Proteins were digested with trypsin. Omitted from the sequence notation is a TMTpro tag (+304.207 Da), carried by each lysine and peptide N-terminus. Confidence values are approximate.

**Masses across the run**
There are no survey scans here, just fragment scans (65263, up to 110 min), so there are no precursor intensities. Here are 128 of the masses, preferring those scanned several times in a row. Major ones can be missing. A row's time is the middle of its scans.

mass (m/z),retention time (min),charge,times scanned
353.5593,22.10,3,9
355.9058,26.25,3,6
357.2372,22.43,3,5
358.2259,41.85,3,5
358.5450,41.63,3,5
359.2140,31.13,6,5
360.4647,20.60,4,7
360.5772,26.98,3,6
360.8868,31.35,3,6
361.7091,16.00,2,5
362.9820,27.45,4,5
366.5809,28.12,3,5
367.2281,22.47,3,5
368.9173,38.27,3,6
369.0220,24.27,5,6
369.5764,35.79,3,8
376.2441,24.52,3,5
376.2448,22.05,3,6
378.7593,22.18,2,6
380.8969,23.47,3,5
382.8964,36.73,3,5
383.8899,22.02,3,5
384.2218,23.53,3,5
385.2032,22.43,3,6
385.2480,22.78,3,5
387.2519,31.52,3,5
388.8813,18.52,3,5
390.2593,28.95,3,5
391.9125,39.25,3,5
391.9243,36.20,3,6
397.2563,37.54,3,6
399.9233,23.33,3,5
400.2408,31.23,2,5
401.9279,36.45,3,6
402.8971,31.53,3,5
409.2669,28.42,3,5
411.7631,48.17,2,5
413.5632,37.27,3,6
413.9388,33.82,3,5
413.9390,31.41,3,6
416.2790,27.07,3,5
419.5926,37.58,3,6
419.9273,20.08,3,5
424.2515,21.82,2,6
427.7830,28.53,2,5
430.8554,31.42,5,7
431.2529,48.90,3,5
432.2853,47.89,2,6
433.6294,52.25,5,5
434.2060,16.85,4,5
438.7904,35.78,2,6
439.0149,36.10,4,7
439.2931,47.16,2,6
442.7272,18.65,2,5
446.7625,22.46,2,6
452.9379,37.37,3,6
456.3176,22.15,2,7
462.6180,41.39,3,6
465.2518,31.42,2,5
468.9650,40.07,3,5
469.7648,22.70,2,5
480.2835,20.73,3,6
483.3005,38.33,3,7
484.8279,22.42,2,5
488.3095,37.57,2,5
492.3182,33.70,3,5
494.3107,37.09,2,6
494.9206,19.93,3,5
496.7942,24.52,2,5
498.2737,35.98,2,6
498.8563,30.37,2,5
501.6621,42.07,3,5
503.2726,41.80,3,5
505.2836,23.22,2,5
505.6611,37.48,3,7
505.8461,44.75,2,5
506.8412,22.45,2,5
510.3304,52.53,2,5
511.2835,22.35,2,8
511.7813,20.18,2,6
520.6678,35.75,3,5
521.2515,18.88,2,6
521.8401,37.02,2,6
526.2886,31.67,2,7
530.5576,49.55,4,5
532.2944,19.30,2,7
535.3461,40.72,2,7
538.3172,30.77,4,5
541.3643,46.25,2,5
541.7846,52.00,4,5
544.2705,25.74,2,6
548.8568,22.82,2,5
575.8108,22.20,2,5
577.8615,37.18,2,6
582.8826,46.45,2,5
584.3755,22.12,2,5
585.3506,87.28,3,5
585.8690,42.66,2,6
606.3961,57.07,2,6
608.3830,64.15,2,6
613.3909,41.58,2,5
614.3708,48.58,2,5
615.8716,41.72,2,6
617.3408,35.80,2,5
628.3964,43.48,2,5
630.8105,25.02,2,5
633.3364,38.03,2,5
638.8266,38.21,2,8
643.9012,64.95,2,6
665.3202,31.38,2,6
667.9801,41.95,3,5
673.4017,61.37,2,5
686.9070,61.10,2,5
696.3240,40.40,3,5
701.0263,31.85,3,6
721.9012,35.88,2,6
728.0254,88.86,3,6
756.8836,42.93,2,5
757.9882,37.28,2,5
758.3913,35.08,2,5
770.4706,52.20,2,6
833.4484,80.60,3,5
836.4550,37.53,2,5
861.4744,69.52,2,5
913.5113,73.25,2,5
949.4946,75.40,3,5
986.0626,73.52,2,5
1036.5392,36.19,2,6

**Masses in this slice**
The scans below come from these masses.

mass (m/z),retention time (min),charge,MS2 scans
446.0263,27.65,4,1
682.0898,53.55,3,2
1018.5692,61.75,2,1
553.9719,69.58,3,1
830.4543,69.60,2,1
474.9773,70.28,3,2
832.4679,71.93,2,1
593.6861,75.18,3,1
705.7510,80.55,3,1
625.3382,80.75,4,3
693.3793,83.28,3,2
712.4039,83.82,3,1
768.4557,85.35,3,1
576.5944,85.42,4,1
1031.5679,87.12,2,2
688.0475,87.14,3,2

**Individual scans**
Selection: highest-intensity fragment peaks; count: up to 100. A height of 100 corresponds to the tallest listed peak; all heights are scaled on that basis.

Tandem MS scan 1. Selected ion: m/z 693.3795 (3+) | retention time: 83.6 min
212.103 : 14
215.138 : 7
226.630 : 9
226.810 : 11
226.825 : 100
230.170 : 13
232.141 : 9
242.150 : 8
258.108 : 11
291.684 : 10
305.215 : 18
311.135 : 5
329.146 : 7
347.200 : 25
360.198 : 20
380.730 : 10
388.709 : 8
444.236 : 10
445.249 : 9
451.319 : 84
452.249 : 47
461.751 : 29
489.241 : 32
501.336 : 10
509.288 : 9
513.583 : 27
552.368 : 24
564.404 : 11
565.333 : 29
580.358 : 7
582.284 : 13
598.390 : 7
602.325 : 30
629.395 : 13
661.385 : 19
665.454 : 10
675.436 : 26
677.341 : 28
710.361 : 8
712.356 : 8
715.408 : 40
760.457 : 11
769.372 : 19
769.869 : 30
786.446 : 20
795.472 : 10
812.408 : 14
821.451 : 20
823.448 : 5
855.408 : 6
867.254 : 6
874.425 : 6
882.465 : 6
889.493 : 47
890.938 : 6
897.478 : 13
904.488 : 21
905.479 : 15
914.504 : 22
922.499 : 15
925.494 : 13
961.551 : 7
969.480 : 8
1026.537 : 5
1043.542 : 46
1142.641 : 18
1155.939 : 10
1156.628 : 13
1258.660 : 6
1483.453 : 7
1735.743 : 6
Interpreted peaks: y2 = 232.141, y3 = 360.198, y4 = 489.241, y5 = 602.325, y6 = 715.408, y7 = 786.446, y8 = 914.504, y9 = 1043.542, y10 = 1156.628, b1 = 452.249, b2 = 565.333, b4 = 821.451, b5 = 922.499, y8-NH3 = 897.478, b2-CH4SO = 501.336, b3-CH4SO = 629.395, b5-H2O = 904.488, b5-NH3 = 905.479, internal EQA-H2O = 311.135, internal EQA = 329.146, tag ion = 305.215
Top candidate: M[+15.9949]LQQTIEQALLEQGR
Reliability: 99%

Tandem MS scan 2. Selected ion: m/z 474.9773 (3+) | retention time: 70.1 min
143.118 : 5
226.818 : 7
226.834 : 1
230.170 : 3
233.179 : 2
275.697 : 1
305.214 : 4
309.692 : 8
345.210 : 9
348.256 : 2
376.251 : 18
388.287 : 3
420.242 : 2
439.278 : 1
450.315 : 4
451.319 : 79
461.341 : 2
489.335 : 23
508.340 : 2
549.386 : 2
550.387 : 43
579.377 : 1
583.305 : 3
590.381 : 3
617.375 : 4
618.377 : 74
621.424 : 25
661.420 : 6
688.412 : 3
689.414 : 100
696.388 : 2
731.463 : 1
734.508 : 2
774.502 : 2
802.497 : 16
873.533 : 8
Interpreted peaks: y1 = 451.319, y2 = 550.387, y2²⁺ = 275.697, y3 = 621.424, y4 = 734.508, b1 = 376.251, b2 = 489.335, b3 = 618.377, b4 = 689.414, b5 = 802.497, b6 = 873.533, a1 = 348.256, a2 = 461.341, a3 = 590.381, a4 = 661.420, a5 = 774.502, tag ion = 305.214
Top candidate: AIEALAVK
Reliability: 99%

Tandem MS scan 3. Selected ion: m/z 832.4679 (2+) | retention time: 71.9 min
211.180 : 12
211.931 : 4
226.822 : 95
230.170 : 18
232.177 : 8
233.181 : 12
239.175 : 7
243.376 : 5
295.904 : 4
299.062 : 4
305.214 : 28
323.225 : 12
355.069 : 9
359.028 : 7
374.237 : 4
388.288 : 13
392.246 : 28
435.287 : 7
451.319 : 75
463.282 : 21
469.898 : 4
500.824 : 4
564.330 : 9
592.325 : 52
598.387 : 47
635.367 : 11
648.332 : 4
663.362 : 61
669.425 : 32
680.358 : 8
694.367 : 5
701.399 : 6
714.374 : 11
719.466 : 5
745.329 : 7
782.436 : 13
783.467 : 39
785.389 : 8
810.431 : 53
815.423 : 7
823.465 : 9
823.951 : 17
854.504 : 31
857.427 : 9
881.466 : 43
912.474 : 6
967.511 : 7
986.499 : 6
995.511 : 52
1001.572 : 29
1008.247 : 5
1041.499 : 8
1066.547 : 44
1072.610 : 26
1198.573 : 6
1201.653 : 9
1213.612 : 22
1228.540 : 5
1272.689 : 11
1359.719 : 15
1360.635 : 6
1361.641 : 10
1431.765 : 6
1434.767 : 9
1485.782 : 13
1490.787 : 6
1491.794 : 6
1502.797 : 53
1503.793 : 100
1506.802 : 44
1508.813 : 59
Interpreted peaks: y1 = 451.319, y2 = 598.387, y3 = 669.425, y4 = 783.467, y5 = 854.504, y6 = 1001.572, y7 = 1072.610, y8 = 1201.653, y9 = 1272.689, b1 = 392.246, b2 = 463.282, b3 = 592.325, b4 = 663.362, b5 = 810.431, b6 = 881.466, b7 = 995.511, b8 = 1066.547, b9 = 1213.612, a2 = 435.287, a3 = 564.330, a4 = 635.367, a5 = 782.436, a7 = 967.511, prec-H2O²⁺ = 823.465, prec-NH3²⁺ = 823.951, tag ion = 305.214
Top candidate: SAEAFANAFK
Reliability: 99%

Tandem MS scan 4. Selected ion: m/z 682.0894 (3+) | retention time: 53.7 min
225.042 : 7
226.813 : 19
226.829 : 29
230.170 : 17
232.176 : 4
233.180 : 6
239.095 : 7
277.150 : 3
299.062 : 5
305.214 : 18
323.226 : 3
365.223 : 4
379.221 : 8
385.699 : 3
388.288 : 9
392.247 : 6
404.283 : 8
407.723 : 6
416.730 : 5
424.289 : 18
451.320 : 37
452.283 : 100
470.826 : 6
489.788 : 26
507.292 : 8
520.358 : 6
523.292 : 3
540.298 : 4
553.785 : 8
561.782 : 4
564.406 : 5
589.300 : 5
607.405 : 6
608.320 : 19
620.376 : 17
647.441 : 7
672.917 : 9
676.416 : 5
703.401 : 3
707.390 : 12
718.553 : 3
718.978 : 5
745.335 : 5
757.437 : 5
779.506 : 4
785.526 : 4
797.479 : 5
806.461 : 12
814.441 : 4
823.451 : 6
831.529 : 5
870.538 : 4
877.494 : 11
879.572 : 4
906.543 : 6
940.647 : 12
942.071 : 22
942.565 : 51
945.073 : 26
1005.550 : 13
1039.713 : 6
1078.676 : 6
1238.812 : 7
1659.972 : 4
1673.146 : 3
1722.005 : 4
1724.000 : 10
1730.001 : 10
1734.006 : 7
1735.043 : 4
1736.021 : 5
Interpreted peaks: y1 = 451.320, y3 = 940.647, y3²⁺ = 470.826, y4 = 1039.713, y4²⁺ = 520.358, y6 = 1238.812, y8²⁺ = 718.978, b1 = 392.247, b3 = 608.320, b4 = 707.390, b5 = 806.461, b6 = 877.494, b7 = 1005.550, b10²⁺ = 797.479, prec-NH3³⁺ = 676.416, tag ion = 305.214
Top candidate: STDVVAQVGKK
Reliability: 99%

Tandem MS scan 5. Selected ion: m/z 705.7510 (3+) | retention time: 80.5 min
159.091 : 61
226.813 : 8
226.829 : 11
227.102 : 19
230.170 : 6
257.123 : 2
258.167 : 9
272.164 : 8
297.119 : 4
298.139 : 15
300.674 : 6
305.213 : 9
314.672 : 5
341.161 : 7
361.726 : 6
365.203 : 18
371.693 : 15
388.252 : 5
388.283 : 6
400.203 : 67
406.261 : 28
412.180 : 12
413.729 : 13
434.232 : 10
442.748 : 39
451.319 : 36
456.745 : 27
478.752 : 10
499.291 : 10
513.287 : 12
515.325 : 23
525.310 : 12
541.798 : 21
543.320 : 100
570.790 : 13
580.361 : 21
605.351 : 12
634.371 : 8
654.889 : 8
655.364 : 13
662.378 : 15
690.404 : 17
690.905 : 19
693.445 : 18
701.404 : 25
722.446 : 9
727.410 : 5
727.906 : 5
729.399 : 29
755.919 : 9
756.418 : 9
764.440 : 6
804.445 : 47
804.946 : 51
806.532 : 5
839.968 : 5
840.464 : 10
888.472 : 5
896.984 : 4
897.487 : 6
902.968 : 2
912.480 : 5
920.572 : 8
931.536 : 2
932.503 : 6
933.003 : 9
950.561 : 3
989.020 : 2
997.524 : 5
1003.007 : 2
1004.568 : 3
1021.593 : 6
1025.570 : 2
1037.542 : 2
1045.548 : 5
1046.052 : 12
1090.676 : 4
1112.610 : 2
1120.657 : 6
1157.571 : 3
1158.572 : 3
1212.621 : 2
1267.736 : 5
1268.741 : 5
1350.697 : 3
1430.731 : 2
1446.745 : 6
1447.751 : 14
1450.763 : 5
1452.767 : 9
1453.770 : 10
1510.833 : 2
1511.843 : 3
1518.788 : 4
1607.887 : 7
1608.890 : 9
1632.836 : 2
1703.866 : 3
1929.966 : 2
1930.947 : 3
Interpreted peaks: y1 = 451.319, y2 = 580.361, y3 = 693.445, y4 = 806.532, y5 = 920.572, y7 = 1090.676, b3²⁺ = 314.672, b4²⁺ = 371.693, b5²⁺ = 400.203, b6 = 912.480, b6²⁺ = 456.745, b7 = 1025.570, b7²⁺ = 513.287, b8²⁺ = 541.798, b10²⁺ = 655.364, a1 = 406.261, tag ion = 305.213
Top candidate: EGHNGLIGLNLLEK
Reliability: 99%
Likely interfering peptide: THWPEANAPGWFVALDRDK [z=4] - b2 = 543.320, y3 = 722.446, b3 = 729.399, y5 = 950.561, y6 = 1021.593, y7 = 1120.657, y8 = 1267.736, y10 = 1510.833, y11 = 1607.887

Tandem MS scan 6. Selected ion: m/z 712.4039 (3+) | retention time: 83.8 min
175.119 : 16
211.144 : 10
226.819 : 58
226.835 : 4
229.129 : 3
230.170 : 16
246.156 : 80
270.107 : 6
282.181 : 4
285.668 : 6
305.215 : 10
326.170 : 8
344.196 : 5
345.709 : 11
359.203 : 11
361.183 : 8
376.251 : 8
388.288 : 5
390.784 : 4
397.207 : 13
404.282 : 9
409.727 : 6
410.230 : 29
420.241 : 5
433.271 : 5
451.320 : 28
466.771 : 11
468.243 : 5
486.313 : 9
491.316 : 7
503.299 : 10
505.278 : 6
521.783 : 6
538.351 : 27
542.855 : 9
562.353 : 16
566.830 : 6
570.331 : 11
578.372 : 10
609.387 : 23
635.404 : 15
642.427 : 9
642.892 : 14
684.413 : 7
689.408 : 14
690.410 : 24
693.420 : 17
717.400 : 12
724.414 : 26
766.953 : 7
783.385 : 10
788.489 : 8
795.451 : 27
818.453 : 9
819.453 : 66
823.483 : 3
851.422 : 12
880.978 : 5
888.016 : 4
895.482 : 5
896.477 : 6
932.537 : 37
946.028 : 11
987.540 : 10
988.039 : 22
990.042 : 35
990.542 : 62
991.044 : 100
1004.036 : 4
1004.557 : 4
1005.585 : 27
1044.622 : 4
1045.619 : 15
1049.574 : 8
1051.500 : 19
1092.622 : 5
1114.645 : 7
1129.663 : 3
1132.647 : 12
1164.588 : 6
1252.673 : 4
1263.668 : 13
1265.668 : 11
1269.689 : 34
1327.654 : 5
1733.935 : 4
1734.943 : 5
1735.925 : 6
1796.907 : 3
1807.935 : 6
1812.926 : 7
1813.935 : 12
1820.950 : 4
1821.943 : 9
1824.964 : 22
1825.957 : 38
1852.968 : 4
Interpreted peaks: y1 = 175.119, y2 = 246.156, y3 = 361.183, y7 = 851.422, y9 = 1051.500, y10 = 1164.588, y11 = 1327.654, b1 = 376.251, b3²⁺ = 486.313, b4²⁺ = 542.855, b5²⁺ = 578.372, b6²⁺ = 642.892, b7²⁺ = 693.420, b8²⁺ = 766.953, b9²⁺ = 823.483, b10²⁺ = 888.016, y2-NH3 = 229.129, b7-H2O²⁺ = 684.413, tag ion = 305.215
Top candidate: AKYIAETFLEDAR
Reliability: 99%
Likely interfering peptide: VSAQELLSPLADASK [z=3] - y1 = 451.320, b2 = 491.316, y2 = 538.351, b3 = 562.353, y3 = 609.387, b4 = 690.410, y4 = 724.414, y5 = 795.451, b5 = 819.453, b6 = 932.537, y7 = 1005.585, b7 = 1045.619, y8 = 1092.622, b8 = 1132.647

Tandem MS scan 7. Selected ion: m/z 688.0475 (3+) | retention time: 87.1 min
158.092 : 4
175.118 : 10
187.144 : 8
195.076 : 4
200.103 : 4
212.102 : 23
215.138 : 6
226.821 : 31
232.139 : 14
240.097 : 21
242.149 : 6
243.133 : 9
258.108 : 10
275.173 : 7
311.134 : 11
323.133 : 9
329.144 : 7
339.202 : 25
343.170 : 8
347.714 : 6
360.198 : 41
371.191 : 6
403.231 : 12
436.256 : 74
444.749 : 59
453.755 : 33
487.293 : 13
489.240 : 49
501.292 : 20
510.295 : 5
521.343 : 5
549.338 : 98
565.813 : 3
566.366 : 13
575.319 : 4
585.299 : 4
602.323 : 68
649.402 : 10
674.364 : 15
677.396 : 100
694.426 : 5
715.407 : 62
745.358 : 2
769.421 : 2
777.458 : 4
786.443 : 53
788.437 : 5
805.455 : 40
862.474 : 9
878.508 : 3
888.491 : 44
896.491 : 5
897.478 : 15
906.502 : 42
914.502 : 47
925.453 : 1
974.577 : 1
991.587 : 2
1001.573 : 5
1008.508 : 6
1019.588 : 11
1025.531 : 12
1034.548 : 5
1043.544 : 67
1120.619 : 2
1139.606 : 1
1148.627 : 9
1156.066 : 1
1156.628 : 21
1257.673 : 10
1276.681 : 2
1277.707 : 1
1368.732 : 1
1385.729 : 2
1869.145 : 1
Compared with scan 1, the neutral mass is about 16.00 Da lighter. The peaks in common include scan 1's y3, y4, y5, y6, y7, y8, y9 and y10. Moved by the same mass: that scan's b1 to 436.256, b2 to 549.338, b4 to 805.455, b5 to 906.502.
Interpreted peaks: y1 = 175.118, y2 = 232.139, y3 = 360.198, y4 = 489.240, y5 = 602.323, y6 = 715.407, y7 = 786.443, y8 = 914.502, y9 = 1043.544, y10 = 1156.628, y11 = 1257.673, y12 = 1385.729, b1 = 436.256, b2 = 549.338, b3 = 677.396, b4 = 805.455, b5 = 906.502, b6 = 1019.588, b7 = 1148.627, b8 = 1276.681, y1-NH3 = 158.092, y3-NH3 = 343.170, y5-NH3 = 585.299, y7-NH3 = 769.421, y8-H2O = 896.491, y8-NH3 = 897.478, y9-H2O = 1025.531, y10-NH3 = 1139.606, b5-H2O = 888.491, b6-H2O = 1001.573, a2 = 521.343, a3 = 649.402, a4 = 777.458, a5 = 878.508, a6 = 991.587, internal TI-CO = 187.144, internal QA = 200.103, internal TI = 215.138, internal EQ-H2O = 240.097, internal LQ = 242.149, internal IE = 243.133, internal EQ = 258.108, internal EQA-H2O = 311.134, internal EQA = 329.144, internal IEQ = 371.191
Top candidate: MLQQTIEQALLEQGR
Reliability: 99%

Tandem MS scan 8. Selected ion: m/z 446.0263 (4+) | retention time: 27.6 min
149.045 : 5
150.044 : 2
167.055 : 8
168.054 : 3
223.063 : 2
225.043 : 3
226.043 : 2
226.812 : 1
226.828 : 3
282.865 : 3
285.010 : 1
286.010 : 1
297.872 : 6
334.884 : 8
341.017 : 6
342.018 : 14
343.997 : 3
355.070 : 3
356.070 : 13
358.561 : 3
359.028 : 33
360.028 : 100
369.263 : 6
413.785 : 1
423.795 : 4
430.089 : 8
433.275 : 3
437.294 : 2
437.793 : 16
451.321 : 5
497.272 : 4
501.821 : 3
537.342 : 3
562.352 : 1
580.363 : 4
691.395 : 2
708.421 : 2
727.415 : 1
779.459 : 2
Interpreted peaks: y1 = 451.321, y2 = 580.363, y3 = 708.421, y4 = 779.459, b1²⁺ = 369.263, b2²⁺ = 437.793, b3²⁺ = 501.821, b3³⁺ = 334.884, b4²⁺ = 537.342, b4³⁺ = 358.561, y2-H2O = 562.352, y3-NH3 = 691.395
Top candidate: KHQAQEK
Reliability: 99%

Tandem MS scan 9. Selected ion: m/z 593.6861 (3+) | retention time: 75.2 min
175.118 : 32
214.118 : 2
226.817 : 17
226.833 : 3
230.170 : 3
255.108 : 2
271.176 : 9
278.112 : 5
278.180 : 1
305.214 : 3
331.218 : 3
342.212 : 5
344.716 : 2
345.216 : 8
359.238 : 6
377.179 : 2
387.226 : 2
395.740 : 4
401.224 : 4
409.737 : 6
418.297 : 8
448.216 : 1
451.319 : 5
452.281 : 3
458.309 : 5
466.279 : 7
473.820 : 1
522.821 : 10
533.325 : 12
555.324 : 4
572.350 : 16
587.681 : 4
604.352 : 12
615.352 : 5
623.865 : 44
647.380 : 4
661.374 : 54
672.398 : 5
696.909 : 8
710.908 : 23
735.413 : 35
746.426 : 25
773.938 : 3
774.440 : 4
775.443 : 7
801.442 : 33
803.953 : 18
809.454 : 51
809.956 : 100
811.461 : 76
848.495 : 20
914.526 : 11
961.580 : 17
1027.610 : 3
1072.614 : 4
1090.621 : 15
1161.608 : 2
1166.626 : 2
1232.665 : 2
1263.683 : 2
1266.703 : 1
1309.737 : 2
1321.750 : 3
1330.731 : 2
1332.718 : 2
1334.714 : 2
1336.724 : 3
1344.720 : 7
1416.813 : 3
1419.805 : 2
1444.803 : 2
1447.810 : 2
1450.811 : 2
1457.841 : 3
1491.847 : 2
Interpreted peaks: y1 = 175.118, y3 = 359.238, y4 = 458.309, y5 = 572.350, y6 = 735.413, y7 = 848.495, y8 = 961.580, y9 = 1090.621, y10²⁺ = 623.865, b1 = 418.297, b2 = 533.325, b3²⁺ = 345.216, b4²⁺ = 409.737, b5²⁺ = 466.279, b6²⁺ = 522.821, b7²⁺ = 604.352, b8 = 1321.750, b8²⁺ = 661.374, b9²⁺ = 710.908, b10 = 1491.847, b10²⁺ = 746.426, y2-NH3 = 271.176, y3-NH3 = 342.212, y5-NH3 = 555.324, y9-H2O = 1072.614, y10-NH3²⁺ = 615.352, y11-NH3 = 1344.720, b3-NH3 = 672.398, b4-NH3 = 801.442, b4-NH3²⁺ = 401.224, b5-NH3 = 914.526, b6-NH3 = 1027.610, prec-H2O³⁺ = 587.681, internal NV = 214.118, internal YN = 278.112, internal YNV = 377.179, internal YNVA = 448.216, tag ion = 305.214
Top candidate: LDRELLYNVAIR
Reliability: 99%

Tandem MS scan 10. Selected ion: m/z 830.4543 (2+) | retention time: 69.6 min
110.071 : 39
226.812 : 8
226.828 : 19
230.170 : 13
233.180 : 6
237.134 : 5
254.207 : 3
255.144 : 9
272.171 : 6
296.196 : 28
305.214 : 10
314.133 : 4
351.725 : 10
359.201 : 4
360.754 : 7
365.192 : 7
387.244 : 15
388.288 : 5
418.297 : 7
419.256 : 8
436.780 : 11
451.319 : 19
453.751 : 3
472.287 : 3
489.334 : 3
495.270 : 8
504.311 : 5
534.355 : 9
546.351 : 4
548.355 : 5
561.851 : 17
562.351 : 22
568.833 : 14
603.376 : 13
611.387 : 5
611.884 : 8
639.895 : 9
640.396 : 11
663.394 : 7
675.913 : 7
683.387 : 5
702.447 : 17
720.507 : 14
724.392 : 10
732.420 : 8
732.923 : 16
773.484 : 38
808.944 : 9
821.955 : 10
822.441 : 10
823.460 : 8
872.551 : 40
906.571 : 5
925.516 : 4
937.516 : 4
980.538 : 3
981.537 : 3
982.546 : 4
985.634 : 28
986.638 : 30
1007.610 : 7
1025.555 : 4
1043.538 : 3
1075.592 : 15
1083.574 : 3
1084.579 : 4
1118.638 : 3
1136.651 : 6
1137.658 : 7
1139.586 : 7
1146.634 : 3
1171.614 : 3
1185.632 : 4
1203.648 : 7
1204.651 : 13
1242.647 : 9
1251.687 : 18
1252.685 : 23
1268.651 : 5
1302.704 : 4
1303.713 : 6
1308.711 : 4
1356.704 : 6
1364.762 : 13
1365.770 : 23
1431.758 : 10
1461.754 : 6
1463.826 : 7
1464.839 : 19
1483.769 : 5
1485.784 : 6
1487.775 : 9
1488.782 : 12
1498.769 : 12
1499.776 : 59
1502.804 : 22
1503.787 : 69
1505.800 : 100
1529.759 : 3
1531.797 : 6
Interpreted peaks: y2 = 272.171, y3 = 359.201, y4 = 472.287, y9 = 1083.574, b1 = 419.256, b4 = 724.392, b5 = 823.460, b7 = 1025.555, b11 = 1485.784, y2-NH3 = 255.144, tag ion = 305.214, y9 isotope = 1084.579
Top candidate: NGTFVTTYLSPR
Reliability: 90%
Likely interfering peptide: LAGGVAVIHVGAPSEVEM[+15.9949]K [z=3] - y1 = 451.319, b2 = 489.334, b4 = 603.376, b5 = 702.447, b6 = 773.484, b7 = 872.551, b8 = 985.634, y7 = 1139.586

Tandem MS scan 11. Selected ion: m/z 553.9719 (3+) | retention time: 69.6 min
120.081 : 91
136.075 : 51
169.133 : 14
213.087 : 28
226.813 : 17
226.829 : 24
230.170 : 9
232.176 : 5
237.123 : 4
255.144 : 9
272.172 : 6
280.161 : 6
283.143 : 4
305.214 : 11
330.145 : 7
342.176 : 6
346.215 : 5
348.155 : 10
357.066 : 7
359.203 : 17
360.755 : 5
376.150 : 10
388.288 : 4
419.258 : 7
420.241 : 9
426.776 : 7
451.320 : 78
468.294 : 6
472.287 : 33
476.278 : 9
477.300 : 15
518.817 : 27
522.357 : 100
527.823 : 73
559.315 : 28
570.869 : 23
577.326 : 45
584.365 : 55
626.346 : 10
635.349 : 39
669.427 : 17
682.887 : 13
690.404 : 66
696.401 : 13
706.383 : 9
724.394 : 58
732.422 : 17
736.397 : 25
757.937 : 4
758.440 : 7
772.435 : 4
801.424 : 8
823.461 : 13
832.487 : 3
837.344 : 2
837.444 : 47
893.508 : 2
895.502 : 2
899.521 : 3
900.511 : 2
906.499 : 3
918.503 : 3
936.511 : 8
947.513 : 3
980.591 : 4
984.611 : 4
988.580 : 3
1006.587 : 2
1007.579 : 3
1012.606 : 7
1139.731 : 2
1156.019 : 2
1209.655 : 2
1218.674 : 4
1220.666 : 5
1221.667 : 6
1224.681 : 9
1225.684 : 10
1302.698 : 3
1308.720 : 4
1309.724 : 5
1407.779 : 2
The same neutral mass as scan 10, at another charge and at about the same time. The peaks in common include scan 10's b1, b4, b5, y2, y3 and y4.
Interpreted peaks: y2 = 272.172, y3 = 359.203, y4 = 472.287, y5 = 635.349, y6 = 736.397, y7 = 837.444, y8 = 936.511, b1 = 419.258, b2 = 476.278, b3 = 577.326, b4 = 724.394, b5 = 823.461, y2-NH3 = 255.144, y3-NH3 = 342.176, y8-H2O = 918.503, b3-H2O = 559.315, b4-H2O = 706.383, b6-H2O = 906.499, a4 = 696.401, F immonium = 120.081, Y immonium = 136.075, tag ion = 305.214
Top candidate: NGTFVTTYLSPR
Reliability: 99%

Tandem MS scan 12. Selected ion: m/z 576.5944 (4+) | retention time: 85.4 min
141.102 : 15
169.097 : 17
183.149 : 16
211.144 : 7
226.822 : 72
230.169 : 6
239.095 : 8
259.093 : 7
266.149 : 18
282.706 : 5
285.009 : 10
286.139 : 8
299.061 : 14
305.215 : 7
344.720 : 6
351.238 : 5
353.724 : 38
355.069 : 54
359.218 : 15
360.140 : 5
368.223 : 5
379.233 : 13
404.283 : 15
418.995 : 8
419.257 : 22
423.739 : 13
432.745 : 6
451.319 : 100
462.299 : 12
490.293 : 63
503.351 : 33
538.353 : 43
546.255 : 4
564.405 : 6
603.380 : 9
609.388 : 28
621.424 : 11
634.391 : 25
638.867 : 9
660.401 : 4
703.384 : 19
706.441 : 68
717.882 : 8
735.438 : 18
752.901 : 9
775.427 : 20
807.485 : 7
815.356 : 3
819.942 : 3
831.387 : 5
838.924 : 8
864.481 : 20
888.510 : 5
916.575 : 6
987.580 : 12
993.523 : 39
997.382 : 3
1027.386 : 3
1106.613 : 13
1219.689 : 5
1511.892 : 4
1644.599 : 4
Interpreted peaks: y1 = 451.319, y2 = 538.353, y3 = 609.388, y4 = 706.441, y4²⁺ = 353.724, y6 = 916.575, b1 = 404.283, b2 = 503.351, b3 = 634.391, b4 = 735.438, b5 = 864.481, b6 = 993.523, b7 = 1106.613, b8 = 1219.689, y4-H2O²⁺ = 344.720, internal PA-CO = 141.102, internal PA = 169.097, internal LP-CO = 183.149, internal LP = 211.144, internal EE = 259.093, internal PAP = 266.149, internal TEE = 360.140, internal LPAP = 379.233, tag ion = 305.215
Top candidate: VVMTEELLPAPIPASK
Reliability: 99%

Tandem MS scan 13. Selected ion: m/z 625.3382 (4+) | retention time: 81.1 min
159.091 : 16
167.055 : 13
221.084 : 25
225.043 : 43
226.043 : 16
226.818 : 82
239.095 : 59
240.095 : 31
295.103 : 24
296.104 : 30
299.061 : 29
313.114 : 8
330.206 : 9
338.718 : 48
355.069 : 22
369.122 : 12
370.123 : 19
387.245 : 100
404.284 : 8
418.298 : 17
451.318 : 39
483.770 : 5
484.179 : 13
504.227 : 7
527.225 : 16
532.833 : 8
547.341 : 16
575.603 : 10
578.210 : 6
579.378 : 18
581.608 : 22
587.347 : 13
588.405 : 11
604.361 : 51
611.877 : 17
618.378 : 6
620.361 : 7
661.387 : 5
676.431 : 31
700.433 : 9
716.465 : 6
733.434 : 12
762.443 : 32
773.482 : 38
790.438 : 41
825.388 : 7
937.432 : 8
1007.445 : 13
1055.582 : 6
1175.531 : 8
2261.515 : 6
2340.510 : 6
Interpreted peaks: y1 = 451.318, y2 = 579.378, y3 = 676.431, y3²⁺ = 338.718, y4 = 773.482, y4²⁺ = 387.245, b1 = 418.298, b2 = 547.341, b3 = 604.361, b4 = 790.438, b7 = 1055.582, y3-NH3²⁺ = 330.206, a4 = 762.443, internal PAGWD = 527.225, W immonium = 159.091
Top candidate: IEGWPPAGWDPSQPPQK
Reliability: 99%

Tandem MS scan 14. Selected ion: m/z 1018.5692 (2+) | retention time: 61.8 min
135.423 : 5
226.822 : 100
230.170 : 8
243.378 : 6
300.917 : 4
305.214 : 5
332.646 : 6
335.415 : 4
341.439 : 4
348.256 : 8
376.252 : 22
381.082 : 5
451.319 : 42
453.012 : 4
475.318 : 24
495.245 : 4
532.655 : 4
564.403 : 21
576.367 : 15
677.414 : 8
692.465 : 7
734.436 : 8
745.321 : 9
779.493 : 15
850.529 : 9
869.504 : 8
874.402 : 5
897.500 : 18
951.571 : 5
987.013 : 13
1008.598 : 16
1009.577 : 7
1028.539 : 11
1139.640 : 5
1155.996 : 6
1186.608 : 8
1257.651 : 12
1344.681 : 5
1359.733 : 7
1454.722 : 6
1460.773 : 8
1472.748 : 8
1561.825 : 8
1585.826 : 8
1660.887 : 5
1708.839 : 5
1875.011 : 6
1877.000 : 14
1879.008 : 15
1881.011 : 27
Interpreted peaks: y1 = 451.319, y2 = 564.403, y3 = 692.465, y4 = 779.493, y5 = 850.529, y6 = 951.571, y7 = 1008.598, y8 = 1139.640, y10 = 1359.733, y11 = 1460.773, y12 = 1561.825, y13 = 1660.887, b1 = 376.252, b2 = 475.318, b3 = 576.367, b4 = 677.414, b5 = 734.436, b6 = 897.500, b7 = 1028.539, b9 = 1186.608, b10 = 1257.651, b11 = 1344.681, b12 = 1472.748, b13 = 1585.826, b12-H2O = 1454.722, a1 = 348.256, a6 = 869.504, tag ion = 305.214
Top candidate: AVTTGYMGTASQIK
Reliability: 99%

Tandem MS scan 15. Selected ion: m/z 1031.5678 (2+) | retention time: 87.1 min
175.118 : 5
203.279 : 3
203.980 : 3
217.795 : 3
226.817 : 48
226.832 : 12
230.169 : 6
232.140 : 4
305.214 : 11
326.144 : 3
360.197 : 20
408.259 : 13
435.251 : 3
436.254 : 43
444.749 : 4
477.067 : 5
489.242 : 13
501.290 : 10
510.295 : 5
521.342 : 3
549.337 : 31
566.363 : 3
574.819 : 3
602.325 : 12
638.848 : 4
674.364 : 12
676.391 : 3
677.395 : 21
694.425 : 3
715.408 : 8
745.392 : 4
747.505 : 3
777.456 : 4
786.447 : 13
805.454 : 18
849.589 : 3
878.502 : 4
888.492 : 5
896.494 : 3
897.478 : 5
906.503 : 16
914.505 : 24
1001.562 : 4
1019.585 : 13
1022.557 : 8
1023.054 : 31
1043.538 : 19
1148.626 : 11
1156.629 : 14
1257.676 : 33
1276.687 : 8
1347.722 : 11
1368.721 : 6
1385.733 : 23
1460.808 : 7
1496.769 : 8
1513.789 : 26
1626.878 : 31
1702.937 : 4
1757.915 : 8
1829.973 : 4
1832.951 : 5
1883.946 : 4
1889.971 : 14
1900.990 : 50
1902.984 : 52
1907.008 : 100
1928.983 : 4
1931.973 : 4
The same neutral mass as scan 7, at another charge and at about the same time. Shared peaks include scan 7's y5, y6, y7, y8, y9, y10, y11 and y12.
Interpreted peaks: y1 = 175.118, y2 = 232.140, y3 = 360.197, y4 = 489.242, y5 = 602.325, y6 = 715.408, y7 = 786.447, y8 = 914.505, y9 = 1043.538, y10 = 1156.629, y11 = 1257.676, y12 = 1385.733, y13 = 1513.789, y14 = 1626.878, b1 = 436.254, b2 = 549.337, b3 = 677.395, b4 = 805.454, b5 = 906.503, b6 = 1019.585, b7 = 1148.626, b8 = 1276.687, b9 = 1347.722, b10 = 1460.808, b12 = 1702.937, y8-H2O = 896.494, y8-NH3 = 897.478, y13-NH3 = 1496.769, b5-H2O = 888.492, a1 = 408.259, a2 = 521.342, a4 = 777.456, a5 = 878.502, prec-H2O²⁺ = 1022.557, prec-NH3²⁺ = 1023.054, tag ion = 305.214
Top candidate: MLQQTIEQALLEQGR
Reliability: 99%

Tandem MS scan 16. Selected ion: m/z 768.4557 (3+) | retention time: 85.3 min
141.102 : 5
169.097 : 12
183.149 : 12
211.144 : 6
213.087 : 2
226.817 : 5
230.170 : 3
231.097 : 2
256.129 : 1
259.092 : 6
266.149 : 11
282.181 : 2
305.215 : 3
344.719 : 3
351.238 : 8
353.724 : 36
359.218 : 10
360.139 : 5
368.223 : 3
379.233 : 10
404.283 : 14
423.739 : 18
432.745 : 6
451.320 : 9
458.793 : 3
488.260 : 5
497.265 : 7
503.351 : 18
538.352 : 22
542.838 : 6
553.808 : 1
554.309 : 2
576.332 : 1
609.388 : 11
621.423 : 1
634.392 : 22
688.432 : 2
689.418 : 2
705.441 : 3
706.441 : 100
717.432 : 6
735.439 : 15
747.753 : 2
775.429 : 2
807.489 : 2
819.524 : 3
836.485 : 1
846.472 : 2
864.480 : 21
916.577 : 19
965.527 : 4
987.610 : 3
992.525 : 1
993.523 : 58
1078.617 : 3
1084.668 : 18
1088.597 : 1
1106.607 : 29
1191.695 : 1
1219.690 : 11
The same neutral mass as scan 12, in a different charge state and at about the same time. The peaks in common include scan 12's b7, b8, y1, y2, y3, y4, y4²⁺ and y6.
Interpreted peaks: y1 = 451.320, y2 = 538.352, y3 = 609.388, y4 = 706.441, y4²⁺ = 353.724, y5 = 819.524, y6 = 916.577, y6²⁺ = 458.793, y7 = 987.610, y8 = 1084.668, y8²⁺ = 542.838, b1 = 404.283, b2 = 503.351, b3 = 634.392, b4 = 735.439, b5 = 864.480, b6 = 993.523, b7 = 1106.607, b8 = 1219.690, y4-H2O = 688.432, y4-NH3 = 689.418, y4-H2O²⁺ = 344.719, b4-H2O = 717.432, b5-H2O = 846.472, b7-H2O = 1088.597, a5 = 836.485, a6 = 965.527, a7 = 1078.617, a8 = 1191.695, internal PA-CO = 141.102, internal PA = 169.097, internal LP-CO = 183.149, internal LP = 211.144, internal TE-H2O = 213.087, internal TE = 231.097, internal PAS = 256.129, internal EE = 259.092, internal PAP = 266.149, internal LPA = 282.181, internal TEE = 360.139, internal LPAP = 379.233, tag ion = 305.215
Top candidate: VVMTEELLPAPIPASK
Reliability: 99%

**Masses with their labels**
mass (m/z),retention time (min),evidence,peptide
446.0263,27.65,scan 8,KHQAQEK
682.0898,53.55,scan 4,STDVVAQVGKK
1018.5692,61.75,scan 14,AVTTGYMGTASQIK
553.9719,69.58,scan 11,NGTFVTTYLSPR
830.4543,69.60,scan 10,NGTFVTTYLSPR
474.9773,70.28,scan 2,AIEALAVK
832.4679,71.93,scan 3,SAEAFANAFK
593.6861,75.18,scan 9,LDRELLYNVAIR
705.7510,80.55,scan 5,EGHNGLIGLNLLEK
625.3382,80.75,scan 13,IEGWPPAGWDPSQPPQK
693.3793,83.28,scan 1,M[+15.9949]LQQTIEQALLEQGR
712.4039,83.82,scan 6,AKYIAETFLEDAR
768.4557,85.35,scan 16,VVMTEELLPAPIPASK
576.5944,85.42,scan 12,VVMTEELLPAPIPASK
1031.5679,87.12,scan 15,MLQQTIEQALLEQGR
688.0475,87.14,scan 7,MLQQTIEQALLEQGR